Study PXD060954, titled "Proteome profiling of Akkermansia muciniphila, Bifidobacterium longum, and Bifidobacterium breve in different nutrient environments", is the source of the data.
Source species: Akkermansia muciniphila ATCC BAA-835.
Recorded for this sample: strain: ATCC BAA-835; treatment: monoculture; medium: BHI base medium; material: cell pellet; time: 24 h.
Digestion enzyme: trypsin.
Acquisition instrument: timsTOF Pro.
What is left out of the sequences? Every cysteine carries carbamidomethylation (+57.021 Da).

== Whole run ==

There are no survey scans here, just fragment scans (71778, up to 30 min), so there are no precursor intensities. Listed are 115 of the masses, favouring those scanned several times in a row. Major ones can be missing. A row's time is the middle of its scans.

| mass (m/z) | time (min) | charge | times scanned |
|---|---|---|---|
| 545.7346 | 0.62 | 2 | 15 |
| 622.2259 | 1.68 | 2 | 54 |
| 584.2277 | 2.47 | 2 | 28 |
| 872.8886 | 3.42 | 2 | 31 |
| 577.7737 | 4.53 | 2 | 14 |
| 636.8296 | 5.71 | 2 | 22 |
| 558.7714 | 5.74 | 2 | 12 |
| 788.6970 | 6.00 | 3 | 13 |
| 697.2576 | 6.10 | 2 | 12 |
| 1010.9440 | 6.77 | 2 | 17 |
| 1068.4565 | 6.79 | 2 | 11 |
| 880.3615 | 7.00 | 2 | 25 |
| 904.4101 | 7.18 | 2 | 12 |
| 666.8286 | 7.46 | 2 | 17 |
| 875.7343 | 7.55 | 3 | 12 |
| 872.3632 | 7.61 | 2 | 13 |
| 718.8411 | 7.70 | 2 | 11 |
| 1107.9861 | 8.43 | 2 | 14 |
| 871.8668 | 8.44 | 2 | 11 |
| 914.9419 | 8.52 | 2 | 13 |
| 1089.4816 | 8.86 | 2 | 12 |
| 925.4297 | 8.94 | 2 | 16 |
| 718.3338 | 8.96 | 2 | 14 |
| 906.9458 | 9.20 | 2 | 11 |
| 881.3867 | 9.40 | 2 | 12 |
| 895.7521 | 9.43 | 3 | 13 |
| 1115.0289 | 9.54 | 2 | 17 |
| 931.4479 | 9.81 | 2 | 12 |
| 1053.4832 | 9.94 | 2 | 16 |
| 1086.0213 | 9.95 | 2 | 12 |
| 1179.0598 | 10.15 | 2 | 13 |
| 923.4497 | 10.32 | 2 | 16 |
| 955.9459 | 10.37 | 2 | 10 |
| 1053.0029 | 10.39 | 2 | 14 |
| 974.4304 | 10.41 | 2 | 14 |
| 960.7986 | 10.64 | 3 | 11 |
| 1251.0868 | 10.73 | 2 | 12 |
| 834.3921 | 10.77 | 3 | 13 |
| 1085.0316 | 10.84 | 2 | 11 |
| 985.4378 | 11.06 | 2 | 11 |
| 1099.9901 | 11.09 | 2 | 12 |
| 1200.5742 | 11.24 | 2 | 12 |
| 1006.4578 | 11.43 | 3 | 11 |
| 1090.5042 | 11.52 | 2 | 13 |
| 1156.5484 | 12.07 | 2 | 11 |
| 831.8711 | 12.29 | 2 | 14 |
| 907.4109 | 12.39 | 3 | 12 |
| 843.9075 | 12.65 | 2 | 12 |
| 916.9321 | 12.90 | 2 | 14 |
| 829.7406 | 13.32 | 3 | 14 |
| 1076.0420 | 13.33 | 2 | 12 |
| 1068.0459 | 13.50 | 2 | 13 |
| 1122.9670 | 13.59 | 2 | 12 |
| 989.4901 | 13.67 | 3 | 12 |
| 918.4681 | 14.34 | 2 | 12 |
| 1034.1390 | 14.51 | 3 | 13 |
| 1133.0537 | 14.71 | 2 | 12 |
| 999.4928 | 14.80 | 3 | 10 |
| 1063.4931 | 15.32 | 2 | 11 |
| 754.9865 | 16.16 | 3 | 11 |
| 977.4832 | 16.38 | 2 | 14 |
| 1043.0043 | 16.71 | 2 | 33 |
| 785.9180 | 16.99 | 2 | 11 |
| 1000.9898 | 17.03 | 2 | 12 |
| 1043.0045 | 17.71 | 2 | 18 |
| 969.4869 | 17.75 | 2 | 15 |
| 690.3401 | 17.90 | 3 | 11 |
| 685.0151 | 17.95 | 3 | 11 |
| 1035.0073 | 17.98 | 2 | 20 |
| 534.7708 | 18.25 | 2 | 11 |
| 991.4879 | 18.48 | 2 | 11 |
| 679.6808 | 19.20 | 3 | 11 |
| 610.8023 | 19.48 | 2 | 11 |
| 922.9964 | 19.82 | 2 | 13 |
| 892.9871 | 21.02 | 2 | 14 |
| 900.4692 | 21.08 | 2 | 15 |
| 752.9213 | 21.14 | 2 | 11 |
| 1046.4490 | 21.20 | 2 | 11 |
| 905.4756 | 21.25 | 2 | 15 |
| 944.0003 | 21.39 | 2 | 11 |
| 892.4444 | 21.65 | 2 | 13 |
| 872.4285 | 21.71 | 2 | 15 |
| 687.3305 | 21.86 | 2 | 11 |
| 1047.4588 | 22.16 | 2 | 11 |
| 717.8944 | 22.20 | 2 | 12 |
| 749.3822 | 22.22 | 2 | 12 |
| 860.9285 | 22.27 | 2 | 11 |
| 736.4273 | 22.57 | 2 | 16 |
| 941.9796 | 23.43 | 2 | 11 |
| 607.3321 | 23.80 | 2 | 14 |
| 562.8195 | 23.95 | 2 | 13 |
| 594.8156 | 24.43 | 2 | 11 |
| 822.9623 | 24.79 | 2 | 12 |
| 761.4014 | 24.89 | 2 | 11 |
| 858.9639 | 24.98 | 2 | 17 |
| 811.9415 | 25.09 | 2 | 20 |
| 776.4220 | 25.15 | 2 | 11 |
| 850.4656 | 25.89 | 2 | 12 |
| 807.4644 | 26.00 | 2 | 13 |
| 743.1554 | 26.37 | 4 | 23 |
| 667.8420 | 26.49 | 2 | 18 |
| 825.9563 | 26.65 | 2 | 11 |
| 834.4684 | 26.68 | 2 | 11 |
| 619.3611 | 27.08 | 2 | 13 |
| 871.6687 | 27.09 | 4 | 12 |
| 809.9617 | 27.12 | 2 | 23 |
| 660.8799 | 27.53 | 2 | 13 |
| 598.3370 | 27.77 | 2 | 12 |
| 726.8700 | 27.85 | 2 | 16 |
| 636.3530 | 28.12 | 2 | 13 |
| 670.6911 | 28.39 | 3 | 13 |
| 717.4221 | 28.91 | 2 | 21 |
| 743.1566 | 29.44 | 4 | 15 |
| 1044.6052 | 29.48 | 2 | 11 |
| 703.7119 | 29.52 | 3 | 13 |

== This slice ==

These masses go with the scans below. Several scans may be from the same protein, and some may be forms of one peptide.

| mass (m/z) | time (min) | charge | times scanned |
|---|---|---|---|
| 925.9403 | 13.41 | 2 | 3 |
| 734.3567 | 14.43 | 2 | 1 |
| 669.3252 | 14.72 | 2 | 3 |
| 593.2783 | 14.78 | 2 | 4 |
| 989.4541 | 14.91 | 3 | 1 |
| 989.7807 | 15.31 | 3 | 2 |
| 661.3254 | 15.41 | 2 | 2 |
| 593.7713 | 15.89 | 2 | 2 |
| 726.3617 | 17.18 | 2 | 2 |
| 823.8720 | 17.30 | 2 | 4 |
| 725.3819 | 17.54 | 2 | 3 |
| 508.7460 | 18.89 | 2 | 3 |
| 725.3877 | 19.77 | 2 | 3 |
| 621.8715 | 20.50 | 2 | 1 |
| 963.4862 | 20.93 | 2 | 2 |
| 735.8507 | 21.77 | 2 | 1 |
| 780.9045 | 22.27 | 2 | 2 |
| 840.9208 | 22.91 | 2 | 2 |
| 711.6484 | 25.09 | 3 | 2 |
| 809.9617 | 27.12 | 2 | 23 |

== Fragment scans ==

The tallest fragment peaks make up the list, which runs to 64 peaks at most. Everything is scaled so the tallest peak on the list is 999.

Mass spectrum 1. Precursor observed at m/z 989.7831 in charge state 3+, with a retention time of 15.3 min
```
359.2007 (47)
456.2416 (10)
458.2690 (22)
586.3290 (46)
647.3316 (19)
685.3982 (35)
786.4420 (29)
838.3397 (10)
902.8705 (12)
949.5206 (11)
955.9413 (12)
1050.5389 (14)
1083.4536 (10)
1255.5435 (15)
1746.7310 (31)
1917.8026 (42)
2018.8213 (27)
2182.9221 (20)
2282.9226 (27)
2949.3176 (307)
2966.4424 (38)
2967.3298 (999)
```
Hits:
1) GAVLDSDFHN(deam)GSTGDSNAGNTYTVQVPSR (prob. 0.75)
Source protein: Enterotoxin (Amuc_0216, B2UMB0), if the peptide is right
Fragment ions: y3+ 359.2007, b5+ 456.2416, y4+ 458.2690, y5+ 586.3290, y6+ 685.3982, y7+ 786.4420, b17++ 838.3397, y8+ 949.5206, y19++ 955.9413, y9+ 1050.5389, b25++ 1255.5435, b18+ 1746.7310, b20+ 1917.8026, b21+ 2018.8213, b23+ 2282.9226, prec+ 2967.3298

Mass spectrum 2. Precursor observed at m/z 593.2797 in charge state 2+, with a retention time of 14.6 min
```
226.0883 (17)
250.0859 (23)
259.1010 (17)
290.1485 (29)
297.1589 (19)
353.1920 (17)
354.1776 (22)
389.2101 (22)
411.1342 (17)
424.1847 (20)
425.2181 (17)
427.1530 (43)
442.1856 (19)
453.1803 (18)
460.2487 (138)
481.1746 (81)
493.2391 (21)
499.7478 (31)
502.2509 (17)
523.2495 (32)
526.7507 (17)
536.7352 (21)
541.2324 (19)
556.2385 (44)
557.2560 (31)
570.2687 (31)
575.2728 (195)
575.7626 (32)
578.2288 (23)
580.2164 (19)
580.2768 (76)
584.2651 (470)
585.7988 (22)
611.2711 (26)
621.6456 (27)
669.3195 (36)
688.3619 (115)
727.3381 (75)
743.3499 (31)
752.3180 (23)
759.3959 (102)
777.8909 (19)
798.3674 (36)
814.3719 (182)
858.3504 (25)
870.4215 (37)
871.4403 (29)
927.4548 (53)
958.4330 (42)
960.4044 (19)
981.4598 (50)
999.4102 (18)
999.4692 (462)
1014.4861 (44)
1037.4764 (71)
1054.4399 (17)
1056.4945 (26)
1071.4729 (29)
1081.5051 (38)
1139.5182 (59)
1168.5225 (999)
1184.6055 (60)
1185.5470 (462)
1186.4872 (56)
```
Hits:
1) NGSLSFGGMTSK (prob. 0.90)
Source protein: Enterotoxin (Amuc_0216, B2UMB0)
Fragment ions: b3+ 259.1010, b4-H2O+ 354.1776, b5-NH3+ 442.1856, y5+ 523.2495, y6+ 580.2768, prec-H2O++ 584.2651, y7+ 727.3381, y8+ 814.3719, y9+ 927.4548, y10+ 1014.4861, prec+ 1185.5470

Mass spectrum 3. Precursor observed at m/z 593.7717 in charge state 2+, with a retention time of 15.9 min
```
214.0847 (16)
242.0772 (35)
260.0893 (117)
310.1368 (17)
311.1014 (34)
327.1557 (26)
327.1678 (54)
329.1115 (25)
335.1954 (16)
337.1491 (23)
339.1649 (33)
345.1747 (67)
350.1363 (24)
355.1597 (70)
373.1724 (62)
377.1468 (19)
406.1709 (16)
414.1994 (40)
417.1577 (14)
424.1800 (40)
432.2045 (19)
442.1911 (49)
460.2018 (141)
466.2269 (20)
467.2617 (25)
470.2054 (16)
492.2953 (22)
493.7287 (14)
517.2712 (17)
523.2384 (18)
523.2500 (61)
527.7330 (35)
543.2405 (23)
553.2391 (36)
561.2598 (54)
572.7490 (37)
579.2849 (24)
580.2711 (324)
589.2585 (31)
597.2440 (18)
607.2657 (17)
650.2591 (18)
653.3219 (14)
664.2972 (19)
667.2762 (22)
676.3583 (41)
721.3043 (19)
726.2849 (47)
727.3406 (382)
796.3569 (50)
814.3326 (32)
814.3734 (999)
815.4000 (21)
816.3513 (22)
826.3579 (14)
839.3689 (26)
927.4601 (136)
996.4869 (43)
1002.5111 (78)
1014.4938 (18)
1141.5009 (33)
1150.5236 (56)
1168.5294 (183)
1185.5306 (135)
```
Relative to scan 2, this peptide measures about 0.98 Da heavier. Recurring here: that scan's y5+, y6+, y7+, y8+, y9+ and y10+. Moved by the same mass: that scan's b3+ to 260.0893.
Hits:
1) N(deam)GSLSFGGMTSK (prob. 0.99)
Source protein: Enterotoxin (Amuc_0216, B2UMB0)
Fragment ions: b3-H2O+ 242.0772, b3+ 260.0893, y3+ 335.1954, a4+ 345.1747, b4-H2O+ 355.1597, b4+ 373.1724, int GMTS 377.1468, a5+ 432.2045, b5-H2O+ 442.1911, b5+ 460.2018, y4+ 466.2269, y5+ 523.2500, y6+ 580.2711, b6-H2O+ 589.2585, b6+ 607.2657, b7+ 664.2972, b8+ 721.3043, y7+ 727.3406, y8-H2O+ 796.3569, y8+ 814.3734, y9+ 927.4601, y10-H2O+ 996.4869, y10+ 1014.4938

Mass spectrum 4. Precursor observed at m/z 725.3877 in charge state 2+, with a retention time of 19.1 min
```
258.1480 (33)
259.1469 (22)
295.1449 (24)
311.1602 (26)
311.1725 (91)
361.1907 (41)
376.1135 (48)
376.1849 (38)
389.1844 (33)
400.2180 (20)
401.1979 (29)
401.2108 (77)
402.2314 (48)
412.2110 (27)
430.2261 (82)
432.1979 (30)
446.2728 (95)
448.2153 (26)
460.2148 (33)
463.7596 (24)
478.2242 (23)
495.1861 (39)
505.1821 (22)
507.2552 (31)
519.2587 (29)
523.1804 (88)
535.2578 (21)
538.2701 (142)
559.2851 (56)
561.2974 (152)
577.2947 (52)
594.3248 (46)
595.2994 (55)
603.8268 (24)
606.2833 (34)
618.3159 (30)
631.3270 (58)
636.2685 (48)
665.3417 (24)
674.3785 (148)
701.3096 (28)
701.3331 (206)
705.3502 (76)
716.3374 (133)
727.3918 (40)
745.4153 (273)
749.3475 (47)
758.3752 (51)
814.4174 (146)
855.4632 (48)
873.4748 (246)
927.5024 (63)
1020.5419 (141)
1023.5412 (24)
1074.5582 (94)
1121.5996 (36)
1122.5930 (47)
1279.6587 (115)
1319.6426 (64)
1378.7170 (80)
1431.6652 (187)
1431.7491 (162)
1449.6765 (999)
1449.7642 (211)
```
Hits:
1) AVSATFQALN(deam)GTLR (prob. 0.99)
Source protein: Enterotoxin (Amuc_0216, B2UMB0)
Fragment ions: b3+ 258.1480, b4-H2O+ 311.1725, a5+ 402.2314, b5-H2O+ 412.2110, b5+ 430.2261, y4+ 446.2728, int ATFQ 448.2153, b6-H2O+ 559.2851, y5+ 561.2974, b6+ 577.2947, y12-H2O++ 631.3270, y6+ 674.3785, b7+ 705.3502, y7+ 745.4153, b8-H2O+ 758.3752, y8-H2O+ 855.4632, y8+ 873.4748, y9+ 1020.5419, y10+ 1121.5996, y10+ M+1 1122.5930, y12+ 1279.6587, y13+ 1378.7170, prec+ 1449.7642

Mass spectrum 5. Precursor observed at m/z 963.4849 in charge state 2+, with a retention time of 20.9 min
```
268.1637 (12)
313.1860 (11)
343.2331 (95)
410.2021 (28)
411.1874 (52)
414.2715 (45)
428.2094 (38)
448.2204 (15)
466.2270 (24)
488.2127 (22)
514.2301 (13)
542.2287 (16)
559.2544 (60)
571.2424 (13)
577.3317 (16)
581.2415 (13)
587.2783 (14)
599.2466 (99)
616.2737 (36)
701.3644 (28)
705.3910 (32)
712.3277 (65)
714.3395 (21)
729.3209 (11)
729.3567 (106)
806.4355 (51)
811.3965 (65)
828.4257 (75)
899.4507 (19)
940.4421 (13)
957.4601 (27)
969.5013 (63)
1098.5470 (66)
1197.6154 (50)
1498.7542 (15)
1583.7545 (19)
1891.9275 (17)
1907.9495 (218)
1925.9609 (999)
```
Hits:
1) QLADMGLVEYTQYAPVK (prob. 0.99)
Source protein: Transcriptional regulator MntR (Amuc_0246, B2UME0)
Fragment ions: int APV 268.1637, b3+ 313.1860, y3+ 343.2331, b4-H2O+ 410.2021, b4-NH3+ 411.1874, y4+ 414.2715, b4+ 428.2094, b5-NH3+ 542.2287, b5+ 559.2544, y5+ 577.3317, b6-NH3+ 599.2466, b6+ 616.2737, a7+ 701.3644, y6+ 705.3910, b7-NH3+ 712.3277, b7+ 729.3567, y7+ 806.4355, b8-NH3+ 811.3965, b8+ 828.4257, y16++ 899.4507, b9-NH3+ 940.4421, b9+ 957.4601, y8+ 969.5013, y9+ 1098.5470, y10+ 1197.6154, y13+ 1498.7542, b14+ 1583.7545, prec+ 1925.9609

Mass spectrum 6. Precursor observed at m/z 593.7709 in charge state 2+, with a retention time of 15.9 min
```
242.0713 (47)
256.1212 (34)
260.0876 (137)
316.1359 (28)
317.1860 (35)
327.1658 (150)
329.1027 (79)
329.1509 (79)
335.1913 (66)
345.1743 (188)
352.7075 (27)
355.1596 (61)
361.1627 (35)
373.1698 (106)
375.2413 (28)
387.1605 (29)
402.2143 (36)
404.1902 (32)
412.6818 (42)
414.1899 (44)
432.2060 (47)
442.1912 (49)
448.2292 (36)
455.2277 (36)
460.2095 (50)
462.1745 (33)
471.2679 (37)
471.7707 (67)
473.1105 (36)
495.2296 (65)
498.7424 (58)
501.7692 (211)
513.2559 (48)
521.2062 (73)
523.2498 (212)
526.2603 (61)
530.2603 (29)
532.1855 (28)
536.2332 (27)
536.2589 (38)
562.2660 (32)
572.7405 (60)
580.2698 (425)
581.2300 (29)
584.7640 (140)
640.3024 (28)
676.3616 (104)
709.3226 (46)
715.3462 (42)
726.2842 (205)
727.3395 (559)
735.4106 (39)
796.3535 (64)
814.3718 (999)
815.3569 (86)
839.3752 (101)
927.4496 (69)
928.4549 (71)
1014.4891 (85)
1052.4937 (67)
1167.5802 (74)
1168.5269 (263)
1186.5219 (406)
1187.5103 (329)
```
Same precursor as scan 3 and at about the same time. Recurring here: that scan's b4+, y3+, y5+, y6+, y7+, y8+, y9+ and y10+.
Hits:
1) N(deam)GSLSFGGMTSK (prob. 0.99)
Source protein: Enterotoxin (Amuc_0216, B2UMB0)
Fragment ions: b3+ 260.0876, y3+ 335.1913, a4+ 345.1743, b4-H2O+ 355.1596, b4+ 373.1698, b5-H2O+ 442.1912, y9-H2O++ 455.2277, y10-H2O++ 498.7424, y5+ 523.2498, y11++ 536.2589, y6-H2O+ 562.2660, y6+ 580.2698, prec-H2O++ 584.7640, y7-H2O+ 709.3226, y7+ 727.3395, y8-H2O+ 796.3535, y8+ 814.3718, y9+ 927.4496, y9+ M+1 928.4549, y10+ 1014.4891

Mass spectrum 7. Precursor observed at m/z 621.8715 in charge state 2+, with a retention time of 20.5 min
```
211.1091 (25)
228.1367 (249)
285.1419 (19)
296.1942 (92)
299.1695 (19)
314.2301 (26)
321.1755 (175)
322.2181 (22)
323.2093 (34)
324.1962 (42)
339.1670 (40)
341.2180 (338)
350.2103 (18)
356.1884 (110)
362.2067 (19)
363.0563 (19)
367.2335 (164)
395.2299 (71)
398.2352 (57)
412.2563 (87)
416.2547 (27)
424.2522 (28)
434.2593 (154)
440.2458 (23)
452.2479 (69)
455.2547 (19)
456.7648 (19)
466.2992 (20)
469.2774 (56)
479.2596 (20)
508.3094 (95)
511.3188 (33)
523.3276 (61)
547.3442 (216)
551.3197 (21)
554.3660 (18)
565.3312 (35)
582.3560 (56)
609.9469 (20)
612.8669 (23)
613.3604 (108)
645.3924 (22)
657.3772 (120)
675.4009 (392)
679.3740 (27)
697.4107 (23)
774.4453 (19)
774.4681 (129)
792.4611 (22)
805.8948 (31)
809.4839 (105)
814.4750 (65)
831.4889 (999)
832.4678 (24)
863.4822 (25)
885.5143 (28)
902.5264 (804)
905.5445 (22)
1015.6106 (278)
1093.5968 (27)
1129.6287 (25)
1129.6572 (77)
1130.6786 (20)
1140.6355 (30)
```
Hits:
1) LNLAGVQLLSSK (prob. 0.99)
Source protein: Enterotoxin (Amuc_0216, B2UMB0)
Fragment ions: b2-NH3+ 211.1091, b2+ 228.1367, int NLA 299.1695, y3+ 321.1755, b3-H2O+ 323.2093, b3+ 341.2180, b4-NH3+ 395.2299, b4+ 412.2563, y8++ 416.2547, y4+ 434.2593, b5-NH3+ 452.2479, b5+ 469.2774, y10++ 508.3094, y5+ 547.3442, b6-NH3+ 551.3197, y11++ 565.3312, prec-H2O++ 612.8669, prec-NH3++ 613.3604, y6+ 675.4009, b7-NH3+ 679.3740, y7+ 774.4681, b8-NH3+ 792.4611, b8+ 809.4839, y8-NH3+ 814.4750, y8+ 831.4889, y9+ 902.5264, b9-NH3+ 905.5445, y10+ 1015.6106, y11+ 1129.6572

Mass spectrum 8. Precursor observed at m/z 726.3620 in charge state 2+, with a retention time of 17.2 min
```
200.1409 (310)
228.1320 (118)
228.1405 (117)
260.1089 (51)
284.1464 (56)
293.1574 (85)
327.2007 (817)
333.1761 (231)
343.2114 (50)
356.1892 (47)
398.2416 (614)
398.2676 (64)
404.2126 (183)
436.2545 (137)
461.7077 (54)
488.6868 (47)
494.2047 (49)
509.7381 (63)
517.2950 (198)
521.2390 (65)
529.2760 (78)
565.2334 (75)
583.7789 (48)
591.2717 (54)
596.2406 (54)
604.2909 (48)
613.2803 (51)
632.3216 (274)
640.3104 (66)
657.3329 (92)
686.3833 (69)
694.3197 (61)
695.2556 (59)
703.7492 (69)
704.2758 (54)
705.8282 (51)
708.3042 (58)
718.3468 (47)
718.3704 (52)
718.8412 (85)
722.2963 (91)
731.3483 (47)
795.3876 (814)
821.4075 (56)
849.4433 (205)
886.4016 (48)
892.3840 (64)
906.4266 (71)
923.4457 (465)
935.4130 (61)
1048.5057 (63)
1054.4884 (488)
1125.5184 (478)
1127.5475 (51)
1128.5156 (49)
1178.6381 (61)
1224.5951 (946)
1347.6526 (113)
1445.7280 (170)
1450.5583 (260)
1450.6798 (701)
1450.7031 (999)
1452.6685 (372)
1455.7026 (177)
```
Hits:
1) NIVAMQYDLAEGK (prob. 0.99)
Source protein: Enterotoxin (Amuc_0216, B2UMB0)
Fragment ions: a2+ 200.1409, b2+ 228.1320, b3+ 327.2007, y3+ 333.1761, b4+ 398.2416, y4+ 404.2126, int AMQY 494.2047, y5+ 517.2950, b5+ 529.2760, y11-NH3++ 604.2909, y6+ 632.3216, b6-NH3+ 640.3104, b6+ 657.3329, y7+ 795.3876, y8-NH3+ 906.4266, y8+ 923.4457, b8+ 935.4130, b9+ 1048.5057, y9+ 1054.4884, y10+ 1125.5184, y11+ 1224.5951

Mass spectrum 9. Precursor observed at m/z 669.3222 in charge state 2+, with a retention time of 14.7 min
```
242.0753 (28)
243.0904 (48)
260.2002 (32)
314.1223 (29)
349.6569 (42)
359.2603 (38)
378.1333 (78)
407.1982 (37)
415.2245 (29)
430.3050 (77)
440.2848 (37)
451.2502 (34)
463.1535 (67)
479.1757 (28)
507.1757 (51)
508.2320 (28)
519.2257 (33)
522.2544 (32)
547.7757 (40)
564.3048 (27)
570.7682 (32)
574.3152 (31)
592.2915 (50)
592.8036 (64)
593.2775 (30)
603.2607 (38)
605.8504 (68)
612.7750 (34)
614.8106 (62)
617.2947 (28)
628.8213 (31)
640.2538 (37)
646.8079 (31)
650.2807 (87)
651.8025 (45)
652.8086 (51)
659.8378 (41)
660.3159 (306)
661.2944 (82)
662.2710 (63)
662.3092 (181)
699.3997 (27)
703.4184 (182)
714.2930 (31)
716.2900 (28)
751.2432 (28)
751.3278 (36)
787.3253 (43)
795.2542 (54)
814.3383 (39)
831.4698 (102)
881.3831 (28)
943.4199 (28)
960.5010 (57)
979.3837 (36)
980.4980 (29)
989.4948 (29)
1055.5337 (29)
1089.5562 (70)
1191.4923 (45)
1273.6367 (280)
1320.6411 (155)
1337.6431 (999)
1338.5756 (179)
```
Hits:
1) M(ox)TEEQCLAVLK (prob. 0.99)
Source protein: Enterotoxin (Amuc_0216, B2UMB0)
Fragment ions: y2+ 260.2002, y3+ 359.2603, b3+ 378.1333, y4+ 430.3050, a4+ 479.1757, b4+ 507.1757, prec-H2O++ 660.3159, y6+ 703.4184, b6+ 795.2542, y7+ 831.4698, y8+ 960.5010, b8+ 979.3837, y9+ 1089.5562, prec+ 1337.6431

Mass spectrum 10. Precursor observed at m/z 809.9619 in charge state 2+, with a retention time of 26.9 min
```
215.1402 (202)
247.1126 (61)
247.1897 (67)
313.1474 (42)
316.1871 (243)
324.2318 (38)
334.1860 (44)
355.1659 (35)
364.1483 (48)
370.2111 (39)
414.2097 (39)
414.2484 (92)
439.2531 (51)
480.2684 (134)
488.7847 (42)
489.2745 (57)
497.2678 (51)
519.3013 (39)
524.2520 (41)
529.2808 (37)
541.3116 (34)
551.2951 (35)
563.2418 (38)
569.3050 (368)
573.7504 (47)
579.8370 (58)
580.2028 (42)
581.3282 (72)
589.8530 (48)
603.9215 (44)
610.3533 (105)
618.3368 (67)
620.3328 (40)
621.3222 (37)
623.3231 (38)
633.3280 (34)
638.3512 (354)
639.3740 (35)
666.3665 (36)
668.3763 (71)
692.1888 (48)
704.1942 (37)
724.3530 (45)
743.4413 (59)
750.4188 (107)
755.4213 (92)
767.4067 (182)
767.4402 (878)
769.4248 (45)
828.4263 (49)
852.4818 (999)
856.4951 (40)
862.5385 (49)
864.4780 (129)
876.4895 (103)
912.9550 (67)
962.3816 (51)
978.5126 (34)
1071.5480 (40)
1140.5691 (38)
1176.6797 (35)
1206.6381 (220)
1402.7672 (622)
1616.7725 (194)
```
Hits: unidentified

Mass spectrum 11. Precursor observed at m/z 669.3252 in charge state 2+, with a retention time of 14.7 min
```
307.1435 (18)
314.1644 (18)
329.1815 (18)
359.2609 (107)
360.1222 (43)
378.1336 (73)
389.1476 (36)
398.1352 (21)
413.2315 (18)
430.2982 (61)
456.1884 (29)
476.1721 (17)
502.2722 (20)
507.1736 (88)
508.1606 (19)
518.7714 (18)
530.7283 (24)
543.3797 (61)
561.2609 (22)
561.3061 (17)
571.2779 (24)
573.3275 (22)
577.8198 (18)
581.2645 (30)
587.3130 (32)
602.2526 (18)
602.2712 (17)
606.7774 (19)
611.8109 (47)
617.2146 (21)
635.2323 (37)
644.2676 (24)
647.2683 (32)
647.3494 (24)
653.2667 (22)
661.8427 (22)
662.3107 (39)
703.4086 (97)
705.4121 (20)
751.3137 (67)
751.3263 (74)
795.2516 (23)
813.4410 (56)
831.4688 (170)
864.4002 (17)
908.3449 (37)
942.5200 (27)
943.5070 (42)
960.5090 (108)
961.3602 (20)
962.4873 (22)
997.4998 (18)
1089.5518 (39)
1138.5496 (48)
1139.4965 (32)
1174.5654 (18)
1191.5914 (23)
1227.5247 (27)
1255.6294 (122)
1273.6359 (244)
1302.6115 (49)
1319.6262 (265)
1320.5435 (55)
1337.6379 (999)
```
The same precursor as scan 9 and at about the same time. Recurring here: that scan's b4+, b6+, y3+, y4+, y6+, y7+, y8+ and y9+.
Hits:
1) M(ox)TEEQCLAVLK (prob. 0.99)
Source protein: Enterotoxin (Amuc_0216, B2UMB0)
Fragment ions: y3+ 359.2609, b3-H2O+ 360.1222, b3+ 378.1336, y4+ 430.2982, b4+ 507.1736, y5+ 543.3797, b5-H2O+ 617.2146, b5+ 635.2323, y6+ 703.4086, b6+ 795.2516, y7+ 831.4688, b7+ 908.3449, y8+ 960.5090, b8-H2O+ 961.3602, y9+ 1089.5518, prec+ 1337.6379

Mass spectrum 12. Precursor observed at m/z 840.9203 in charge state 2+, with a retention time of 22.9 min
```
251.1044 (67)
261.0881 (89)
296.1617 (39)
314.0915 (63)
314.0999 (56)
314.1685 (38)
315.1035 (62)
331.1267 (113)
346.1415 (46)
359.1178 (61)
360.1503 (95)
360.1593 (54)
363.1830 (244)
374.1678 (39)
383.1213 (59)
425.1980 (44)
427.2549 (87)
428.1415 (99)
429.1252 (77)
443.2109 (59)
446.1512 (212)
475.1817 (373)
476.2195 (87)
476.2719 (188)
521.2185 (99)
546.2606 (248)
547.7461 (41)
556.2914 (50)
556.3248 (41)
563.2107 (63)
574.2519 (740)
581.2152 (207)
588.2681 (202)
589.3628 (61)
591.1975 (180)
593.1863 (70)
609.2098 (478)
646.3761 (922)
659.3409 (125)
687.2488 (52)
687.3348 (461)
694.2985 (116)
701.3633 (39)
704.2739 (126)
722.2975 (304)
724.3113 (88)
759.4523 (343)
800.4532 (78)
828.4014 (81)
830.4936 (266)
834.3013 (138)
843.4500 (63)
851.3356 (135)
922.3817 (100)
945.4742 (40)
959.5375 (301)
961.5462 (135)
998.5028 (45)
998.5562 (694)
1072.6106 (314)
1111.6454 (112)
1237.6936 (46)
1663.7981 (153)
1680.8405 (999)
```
Hits:
1) SNEDYLEAIGLLSEK (prob. 0.99)
Source protein: Transcriptional regulator MntR (Amuc_0246, B2UME0)
Fragment ions: int LEA-H2O 296.1617, b3-NH3+ 314.0999, int LEA 314.1685, b3+ 331.1267, int NED 359.1178, y3+ 363.1830, int LEAI 427.2549, b4-H2O+ 428.1415, b4-NH3+ 429.1252, b4+ 446.1512, y4+ 476.2719, a5+ 581.2152, y5+ 589.3628, b5-H2O+ 591.1975, b5+ 609.2098, y6+ 646.3761, a6+ 694.2985, b6+ 722.2975, y7+ 759.4523, y8+ 830.4936, b7-NH3+ 834.3013, b7+ 851.3356, b8+ 922.3817, y9+ 959.5375, y10+ 1072.6106

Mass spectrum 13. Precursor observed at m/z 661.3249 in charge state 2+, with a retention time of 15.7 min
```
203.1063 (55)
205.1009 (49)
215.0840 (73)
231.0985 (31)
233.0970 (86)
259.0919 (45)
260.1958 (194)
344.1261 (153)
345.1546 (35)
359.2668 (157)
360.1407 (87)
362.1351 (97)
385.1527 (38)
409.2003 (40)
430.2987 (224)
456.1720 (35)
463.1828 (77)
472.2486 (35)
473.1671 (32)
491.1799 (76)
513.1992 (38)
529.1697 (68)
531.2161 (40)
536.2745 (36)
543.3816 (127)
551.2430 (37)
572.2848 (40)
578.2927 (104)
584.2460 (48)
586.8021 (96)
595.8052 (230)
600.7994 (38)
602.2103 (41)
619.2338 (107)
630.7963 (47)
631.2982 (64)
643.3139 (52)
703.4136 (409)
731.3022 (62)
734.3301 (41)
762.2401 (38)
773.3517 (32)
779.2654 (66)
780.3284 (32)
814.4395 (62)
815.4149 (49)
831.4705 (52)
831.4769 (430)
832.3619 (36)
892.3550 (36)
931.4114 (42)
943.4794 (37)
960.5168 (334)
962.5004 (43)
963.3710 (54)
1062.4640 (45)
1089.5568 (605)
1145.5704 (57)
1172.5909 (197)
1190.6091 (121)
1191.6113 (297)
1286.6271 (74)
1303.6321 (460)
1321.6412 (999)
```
Relative to scan 9, this peptide measures about 15.99 Da lighter. Shared peaks include that scan's y2+, y3+, y4+, y6+, y7+, y8+ and y9+. Shifted by that mass: scan 9's b3+ to 362.1351, b4+ to 491.1799, b6+ to 779.2654.
Hits:
1) MTEEQCLAVLK (prob. 0.99)
Source protein: Enterotoxin (Amuc_0216, B2UMB0)
Fragment ions: a2+ 205.1009, b2-H2O+ 215.0840, int TE 231.0985, b2+ 233.0970, int EE 259.0919, y2+ 260.1958, b3-H2O+ 344.1261, y3+ 359.2668, int TEE 360.1407, b3+ 362.1351, y4+ 430.2987, a4+ 463.1828, y8-NH3++ 472.2486, b4-H2O+ 473.1671, b4+ 491.1799, y9-H2O++ 536.2745, y5+ 543.3816, y10-H2O++ 586.8021, y10++ 595.8052, b5-NH3+ 602.2103, b5+ 619.2338, y6+ 703.4136, b6-NH3+ 762.2401, b6+ 779.2654, y7-NH3+ 814.4395, y7+ 831.4769, b7+ 892.3550, y8-NH3+ 943.4794, y8+ 960.5168, b9+ 1062.4640, y9+ 1089.5568, y10-H2O+ 1172.5909, y10+ 1190.6091, prec+ 1321.6412

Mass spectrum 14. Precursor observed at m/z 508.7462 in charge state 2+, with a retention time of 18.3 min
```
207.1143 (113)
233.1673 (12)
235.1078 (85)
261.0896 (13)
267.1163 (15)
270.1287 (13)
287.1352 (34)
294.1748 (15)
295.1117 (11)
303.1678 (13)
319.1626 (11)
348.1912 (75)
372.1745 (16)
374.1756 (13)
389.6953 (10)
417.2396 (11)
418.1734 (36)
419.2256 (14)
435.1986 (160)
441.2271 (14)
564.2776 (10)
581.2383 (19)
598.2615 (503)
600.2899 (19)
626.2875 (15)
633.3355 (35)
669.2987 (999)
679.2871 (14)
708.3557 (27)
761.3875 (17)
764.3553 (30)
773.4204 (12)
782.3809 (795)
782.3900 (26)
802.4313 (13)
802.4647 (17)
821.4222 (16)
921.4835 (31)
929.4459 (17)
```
Hits:
1) SFLAYMER (prob. 0.99)
Source protein: Enterotoxin (Amuc_0216, B2UMB0)
Fragment ions: a2+ 207.1143, b2+ 235.1078, int ME 261.0896, int YM-CO 267.1163, y2-NH3+ 287.1352, int YM 295.1117, b3+ 348.1912, y3-NH3+ 418.1734, b4+ 419.2256, y3+ 435.1986, b5-H2O+ 564.2776, y4-NH3+ 581.2383, y4+ 598.2615, y5+ 669.2987, y6+ 782.3900, y7+ 929.4459

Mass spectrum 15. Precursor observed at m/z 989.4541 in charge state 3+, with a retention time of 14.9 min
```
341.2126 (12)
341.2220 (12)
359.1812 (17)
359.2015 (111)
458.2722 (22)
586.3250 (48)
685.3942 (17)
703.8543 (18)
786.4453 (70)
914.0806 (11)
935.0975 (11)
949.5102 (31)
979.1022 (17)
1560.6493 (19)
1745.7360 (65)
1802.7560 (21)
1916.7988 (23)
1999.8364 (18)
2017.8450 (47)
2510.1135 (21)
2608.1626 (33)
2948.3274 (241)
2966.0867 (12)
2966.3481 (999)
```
Hits:
1) GAVLDSDFHNGSTGDSNAGNTYTVQVPSR (prob. 0.90)
Source protein: Enterotoxin (Amuc_0216, B2UMB0)
Fragment ions: b4+ 341.2220, y3+ 359.2015, y4+ 458.2722, y5+ 586.3250, y6+ 685.3942, y13++ 703.8543, y7+ 786.4453, y8+ 949.5102, b16+ 1560.6493, b18+ 1745.7360, b19+ 1802.7560, b20+ 1916.7988, b21-H2O+ 1999.8364, b21+ 2017.8450, b26+ 2608.1626, prec+ 2966.3481

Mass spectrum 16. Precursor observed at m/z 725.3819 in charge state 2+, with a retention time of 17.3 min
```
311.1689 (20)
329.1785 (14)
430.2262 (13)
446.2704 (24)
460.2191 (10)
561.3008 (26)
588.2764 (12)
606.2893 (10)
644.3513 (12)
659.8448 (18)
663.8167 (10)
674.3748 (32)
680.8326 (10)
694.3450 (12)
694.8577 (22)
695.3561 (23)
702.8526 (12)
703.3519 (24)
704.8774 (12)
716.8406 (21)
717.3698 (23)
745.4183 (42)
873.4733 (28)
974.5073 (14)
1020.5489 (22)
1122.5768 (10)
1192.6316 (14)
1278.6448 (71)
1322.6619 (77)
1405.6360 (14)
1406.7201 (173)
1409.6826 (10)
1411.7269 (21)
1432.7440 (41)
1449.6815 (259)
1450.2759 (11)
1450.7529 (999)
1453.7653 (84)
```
The same precursor as scan 4, but 2 min earlier. The peaks in common include scan 4's b5+, y4+, y5+, y6+, y7+, y8+ and y9+.
Hits:
1) AVSATFQALN(deam)GTLR (prob. 0.90)
Source protein: Enterotoxin (Amuc_0216, B2UMB0)
Fragment ions: b4-H2O+ 311.1689, b4+ 329.1785, b5+ 430.2262, y4+ 446.2704, y5+ 561.3008, y6+ 674.3748, y7+ 745.4183, y8+ 873.4733, y9+ 1020.5489, y11+ 1192.6316

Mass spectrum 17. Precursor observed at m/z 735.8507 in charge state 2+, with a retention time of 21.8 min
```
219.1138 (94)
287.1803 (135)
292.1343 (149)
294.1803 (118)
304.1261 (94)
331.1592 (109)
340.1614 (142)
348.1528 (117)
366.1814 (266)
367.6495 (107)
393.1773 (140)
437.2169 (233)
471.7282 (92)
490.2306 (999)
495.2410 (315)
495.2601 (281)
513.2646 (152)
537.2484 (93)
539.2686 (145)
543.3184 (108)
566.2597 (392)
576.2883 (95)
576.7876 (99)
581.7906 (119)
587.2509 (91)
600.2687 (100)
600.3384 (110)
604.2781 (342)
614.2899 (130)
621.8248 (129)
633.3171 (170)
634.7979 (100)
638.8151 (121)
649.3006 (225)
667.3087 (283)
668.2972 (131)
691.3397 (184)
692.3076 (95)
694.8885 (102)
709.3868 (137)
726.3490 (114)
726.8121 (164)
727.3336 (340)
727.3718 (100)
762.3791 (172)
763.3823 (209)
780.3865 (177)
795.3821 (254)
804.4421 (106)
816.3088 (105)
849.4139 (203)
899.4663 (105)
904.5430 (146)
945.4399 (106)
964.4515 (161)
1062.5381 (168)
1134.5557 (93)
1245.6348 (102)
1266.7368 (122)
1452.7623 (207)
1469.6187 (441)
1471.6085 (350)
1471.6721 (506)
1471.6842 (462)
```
Hits: unknown

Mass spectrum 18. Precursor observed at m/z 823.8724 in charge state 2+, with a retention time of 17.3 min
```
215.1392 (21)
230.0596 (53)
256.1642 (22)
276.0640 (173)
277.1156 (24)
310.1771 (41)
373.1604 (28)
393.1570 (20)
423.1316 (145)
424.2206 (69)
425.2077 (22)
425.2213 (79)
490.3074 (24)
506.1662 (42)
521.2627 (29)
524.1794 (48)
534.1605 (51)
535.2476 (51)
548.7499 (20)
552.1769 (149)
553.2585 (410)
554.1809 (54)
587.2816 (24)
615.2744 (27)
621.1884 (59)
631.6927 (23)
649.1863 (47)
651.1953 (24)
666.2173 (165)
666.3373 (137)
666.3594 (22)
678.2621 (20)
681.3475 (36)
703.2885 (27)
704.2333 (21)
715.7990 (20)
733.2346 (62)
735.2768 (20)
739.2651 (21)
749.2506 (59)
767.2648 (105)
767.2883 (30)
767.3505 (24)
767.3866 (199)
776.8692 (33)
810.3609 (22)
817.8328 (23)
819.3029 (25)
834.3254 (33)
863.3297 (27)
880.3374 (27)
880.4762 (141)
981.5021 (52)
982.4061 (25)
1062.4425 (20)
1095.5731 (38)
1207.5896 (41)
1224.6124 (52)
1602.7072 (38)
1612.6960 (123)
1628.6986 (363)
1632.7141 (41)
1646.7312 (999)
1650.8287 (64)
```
Hits:
1) CDFENTLTIENYK (prob. 0.99)
Source protein: Uncharacterized protein (Amuc_1363, B2UKR4)
Fragment ions: int TL 215.1392, b2+ 276.0640, int FE 277.1156, y2+ 310.1771, b3+ 423.1316, y3+ 424.2206, a4+ 524.1794, b4-H2O+ 534.1605, y4-H2O+ 535.2476, b4+ 552.1769, y4+ 553.2585, b5-NH3+ 649.1863, b5+ 666.2173, y5+ 666.3373, a6+ 739.2651, b6-H2O+ 749.2506, b6+ 767.2648, y6+ 767.3866, b7-NH3+ 863.3297, b7+ 880.3374, y7+ 880.4762, y9+ 1095.5731, y10-NH3+ 1207.5896, y10+ 1224.6124, prec+ 1646.7312

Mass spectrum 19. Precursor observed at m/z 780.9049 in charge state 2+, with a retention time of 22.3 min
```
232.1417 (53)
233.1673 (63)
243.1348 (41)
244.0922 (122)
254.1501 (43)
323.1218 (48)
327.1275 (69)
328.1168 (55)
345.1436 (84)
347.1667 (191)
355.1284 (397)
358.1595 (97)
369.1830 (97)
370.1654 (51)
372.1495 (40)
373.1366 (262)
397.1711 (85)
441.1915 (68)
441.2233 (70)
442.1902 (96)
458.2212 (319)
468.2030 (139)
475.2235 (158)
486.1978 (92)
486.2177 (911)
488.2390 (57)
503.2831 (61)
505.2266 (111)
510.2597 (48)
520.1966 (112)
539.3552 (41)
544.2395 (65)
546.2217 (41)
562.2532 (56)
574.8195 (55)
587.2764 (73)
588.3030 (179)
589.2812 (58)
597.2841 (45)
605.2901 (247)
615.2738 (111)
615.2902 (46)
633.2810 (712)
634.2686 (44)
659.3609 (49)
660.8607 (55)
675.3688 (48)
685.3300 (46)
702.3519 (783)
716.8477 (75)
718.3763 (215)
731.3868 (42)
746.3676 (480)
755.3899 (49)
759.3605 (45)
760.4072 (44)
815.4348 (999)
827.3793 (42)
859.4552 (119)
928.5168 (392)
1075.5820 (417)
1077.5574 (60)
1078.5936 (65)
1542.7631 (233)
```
Hits:
1) AGDELFIINLQDGR (prob. 0.99)
Source protein: Enterotoxin (Amuc_0216, B2UMB0)
Fragment ions: y2+ 232.1417, int EL 243.1348, b3+ 244.0922, y3+ 347.1667, b4-H2O+ 355.1284, int DEL 358.1595, b4+ 373.1366, a5+ 458.2212, b5-H2O+ 468.2030, y4+ 475.2235, b5+ 486.2177, int ELFI 503.2831, int DELF 505.2266, y5+ 588.3030, a6+ 605.2901, b6-H2O+ 615.2738, b6+ 633.2810, y11++ 659.3609, y6-NH3+ 685.3300, y6+ 702.3519, a7+ 718.3763, b7+ 746.3676, y7+ 815.4348, b8+ 859.4552, y8+ 928.5168, y9+ 1075.5820

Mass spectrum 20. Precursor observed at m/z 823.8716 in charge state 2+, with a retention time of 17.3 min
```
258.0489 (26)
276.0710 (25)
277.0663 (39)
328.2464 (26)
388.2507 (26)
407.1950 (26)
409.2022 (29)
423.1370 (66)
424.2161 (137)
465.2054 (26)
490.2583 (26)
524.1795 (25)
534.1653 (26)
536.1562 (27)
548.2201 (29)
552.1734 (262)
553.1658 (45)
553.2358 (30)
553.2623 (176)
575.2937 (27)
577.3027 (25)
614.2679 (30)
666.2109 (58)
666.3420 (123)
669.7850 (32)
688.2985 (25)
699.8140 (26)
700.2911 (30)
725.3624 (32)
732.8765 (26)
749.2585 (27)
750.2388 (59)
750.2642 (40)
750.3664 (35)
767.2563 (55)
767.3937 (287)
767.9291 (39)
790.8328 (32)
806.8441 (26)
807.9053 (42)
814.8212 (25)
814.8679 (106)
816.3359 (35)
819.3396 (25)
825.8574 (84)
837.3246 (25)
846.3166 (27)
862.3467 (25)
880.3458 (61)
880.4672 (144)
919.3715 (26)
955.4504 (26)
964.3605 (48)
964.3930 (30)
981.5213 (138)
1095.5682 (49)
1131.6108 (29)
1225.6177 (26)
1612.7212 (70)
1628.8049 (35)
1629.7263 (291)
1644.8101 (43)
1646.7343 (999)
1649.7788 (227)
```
Same precursor as scan 18 and at about the same time. The peaks in common include scan 18's b6+, b7+, y3+, y4+, y5+, y6+, y7+ and y9+.
Hits:
1) CDFENTLTIENYK (prob. 0.99)
Source protein: Uncharacterized protein (Amuc_1363, B2UKR4)
Fragment ions: y3-NH3+ 407.1950, b3+ 423.1370, y3+ 424.2161, a4+ 524.1795, b4-H2O+ 534.1653, b4+ 552.1734, y4+ 553.2623, b5+ 666.2109, y5+ 666.3420, b6-H2O+ 749.2585, b6-NH3+ 750.2388, y6-NH3+ 750.3664, b6+ 767.2563, y6+ 767.3937, prec-H2O++ 814.8679, b7-H2O+ 862.3467, b7+ 880.3458, y7+ 880.4672, b8-NH3+ 964.3605, y8+ 981.5213, y9+ 1095.5682, prec+ 1646.7343

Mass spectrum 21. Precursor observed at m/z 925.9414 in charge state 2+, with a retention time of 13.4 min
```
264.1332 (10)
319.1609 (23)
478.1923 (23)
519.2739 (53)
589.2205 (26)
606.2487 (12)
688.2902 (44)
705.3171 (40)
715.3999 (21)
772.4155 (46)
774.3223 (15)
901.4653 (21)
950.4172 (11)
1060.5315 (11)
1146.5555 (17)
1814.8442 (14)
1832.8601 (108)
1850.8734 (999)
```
Hits:
1) QYGEQVSSAEGPVSIDGK (prob. 0.90)
Source protein: Enterotoxin (Amuc_0216, B2UMB0)
Fragment ions: a2+ 264.1332, y3+ 319.1609, b4+ 478.1923, y5+ 519.2739, b5-NH3+ 589.2205, b5+ 606.2487, b6-NH3+ 688.2902, b6+ 705.3171, y7+ 715.3999, y8+ 772.4155, y9+ 901.4653, b9+ 950.4172, y12+ 1146.5555, prec+ 1850.8734

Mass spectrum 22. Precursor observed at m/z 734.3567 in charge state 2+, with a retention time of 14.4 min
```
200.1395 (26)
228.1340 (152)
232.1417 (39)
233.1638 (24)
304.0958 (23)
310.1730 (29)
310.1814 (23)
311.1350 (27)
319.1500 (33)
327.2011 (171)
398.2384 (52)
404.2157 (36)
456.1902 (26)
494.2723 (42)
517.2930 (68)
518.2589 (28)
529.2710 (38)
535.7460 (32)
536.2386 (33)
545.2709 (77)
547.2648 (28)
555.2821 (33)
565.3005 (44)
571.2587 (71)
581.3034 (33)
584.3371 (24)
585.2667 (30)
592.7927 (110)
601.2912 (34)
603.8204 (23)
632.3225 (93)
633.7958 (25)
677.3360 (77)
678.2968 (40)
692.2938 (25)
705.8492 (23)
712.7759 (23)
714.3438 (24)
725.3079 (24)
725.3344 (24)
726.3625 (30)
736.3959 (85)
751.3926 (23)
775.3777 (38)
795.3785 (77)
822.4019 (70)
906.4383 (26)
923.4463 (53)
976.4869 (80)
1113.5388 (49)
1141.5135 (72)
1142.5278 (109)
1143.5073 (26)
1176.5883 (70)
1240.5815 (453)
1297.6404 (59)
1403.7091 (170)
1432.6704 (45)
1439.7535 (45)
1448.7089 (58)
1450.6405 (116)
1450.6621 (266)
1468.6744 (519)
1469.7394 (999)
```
Relative to scan 8, this peptide measures about 15.99 Da heavier. Recurring here: that scan's b2+, b3+, b4+, y4+, y5+, y6+, y7+ and y8+. Moved by the same mass: scan 8's b5+ to 545.2709, y10+ to 1141.5135, y11+ to 1240.5815.
Hits:
1) NIVAM(ox)QYDLAEGK (prob. 0.99)
Source protein: Enterotoxin (Amuc_0216, B2UMB0)
Fragment ions: a2+ 200.1395, b2+ 228.1340, b3-NH3+ 310.1730, b3+ 327.2011, b4+ 398.2384, y4+ 404.2157, y5+ 517.2930, y9++ 535.7460, b5+ 545.2709, y10++ 571.2587, y6+ 632.3225, y12++ 677.3360, y7+ 795.3785, y8+ 923.4463, y10+ 1141.5135, y11-CH4SO+ 1176.5883, y11+ 1240.5815

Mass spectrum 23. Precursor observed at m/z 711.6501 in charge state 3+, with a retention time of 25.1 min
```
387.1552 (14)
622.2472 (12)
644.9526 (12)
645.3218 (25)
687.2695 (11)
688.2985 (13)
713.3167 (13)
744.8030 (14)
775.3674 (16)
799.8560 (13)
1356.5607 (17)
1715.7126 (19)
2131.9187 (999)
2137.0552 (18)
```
Hits: not identified

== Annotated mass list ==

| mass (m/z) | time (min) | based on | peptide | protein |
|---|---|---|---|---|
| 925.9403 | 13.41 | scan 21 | QYGEQVSSAEGPVSIDGK | Enterotoxin (B2UMB0) |
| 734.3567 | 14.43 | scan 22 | NIVAM(ox)QYDLAEGK | Enterotoxin (B2UMB0) |
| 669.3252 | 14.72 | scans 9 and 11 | M(ox)TEEQCLAVLK | Enterotoxin (B2UMB0) |
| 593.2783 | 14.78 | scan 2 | NGSLSFGGMTSK | Enterotoxin (B2UMB0) |
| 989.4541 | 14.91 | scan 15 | GAVLDSDFHNGSTGDSNAGNTYTVQVPSR | Enterotoxin (B2UMB0) |
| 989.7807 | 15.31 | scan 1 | GAVLDSDFHN(deam)GSTGDSNAGNTYTVQVPSR (uncertain) | Enterotoxin (B2UMB0), if the peptide is right |
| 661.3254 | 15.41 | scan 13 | MTEEQCLAVLK | Enterotoxin (B2UMB0) |
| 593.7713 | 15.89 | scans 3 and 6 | N(deam)GSLSFGGMTSK | Enterotoxin (B2UMB0) |
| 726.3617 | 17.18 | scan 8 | NIVAMQYDLAEGK | Enterotoxin (B2UMB0) |
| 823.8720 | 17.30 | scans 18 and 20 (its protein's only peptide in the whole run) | CDFENTLTIENYK | Uncharacterized protein (B2UKR4) (rests on one peptide) |
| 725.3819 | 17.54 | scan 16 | AVSATFQALN(deam)GTLR | Enterotoxin (B2UMB0) |
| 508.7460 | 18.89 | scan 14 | SFLAYMER | Enterotoxin (B2UMB0) |
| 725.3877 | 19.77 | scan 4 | AVSATFQALN(deam)GTLR | Enterotoxin (B2UMB0) |
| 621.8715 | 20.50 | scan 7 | LNLAGVQLLSSK | Enterotoxin (B2UMB0) |
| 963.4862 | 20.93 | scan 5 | QLADMGLVEYTQYAPVK | Transcriptional regulator MntR (B2UME0) |
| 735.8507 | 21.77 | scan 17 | unknown | - |
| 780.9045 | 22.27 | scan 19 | AGDELFIINLQDGR | Enterotoxin (B2UMB0) |
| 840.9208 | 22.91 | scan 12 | SNEDYLEAIGLLSEK | Transcriptional regulator MntR (B2UME0) |
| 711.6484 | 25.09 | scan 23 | unknown | - |
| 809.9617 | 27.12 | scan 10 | unknown | - |

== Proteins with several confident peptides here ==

- Scans 2, 3, 4, 6, 7, 8, 9, 11, 13, 14, 15, 16, 19, 21 and 22: 9 peptides of Enterotoxin (Amuc_0216, B2UMB0). These scans cover residues 58-69, 76-89, 123-136, 166-178, 248-265, 284-324, 402-409 and 441-451 of its 845 residues. Scan 1 may belong here too.
- Scans 5 and 12: 2 peptides of Transcriptional regulator MntR (Amuc_0246, B2UME0). These scans cover residues 7-21 and 47-63 of its 133 residues.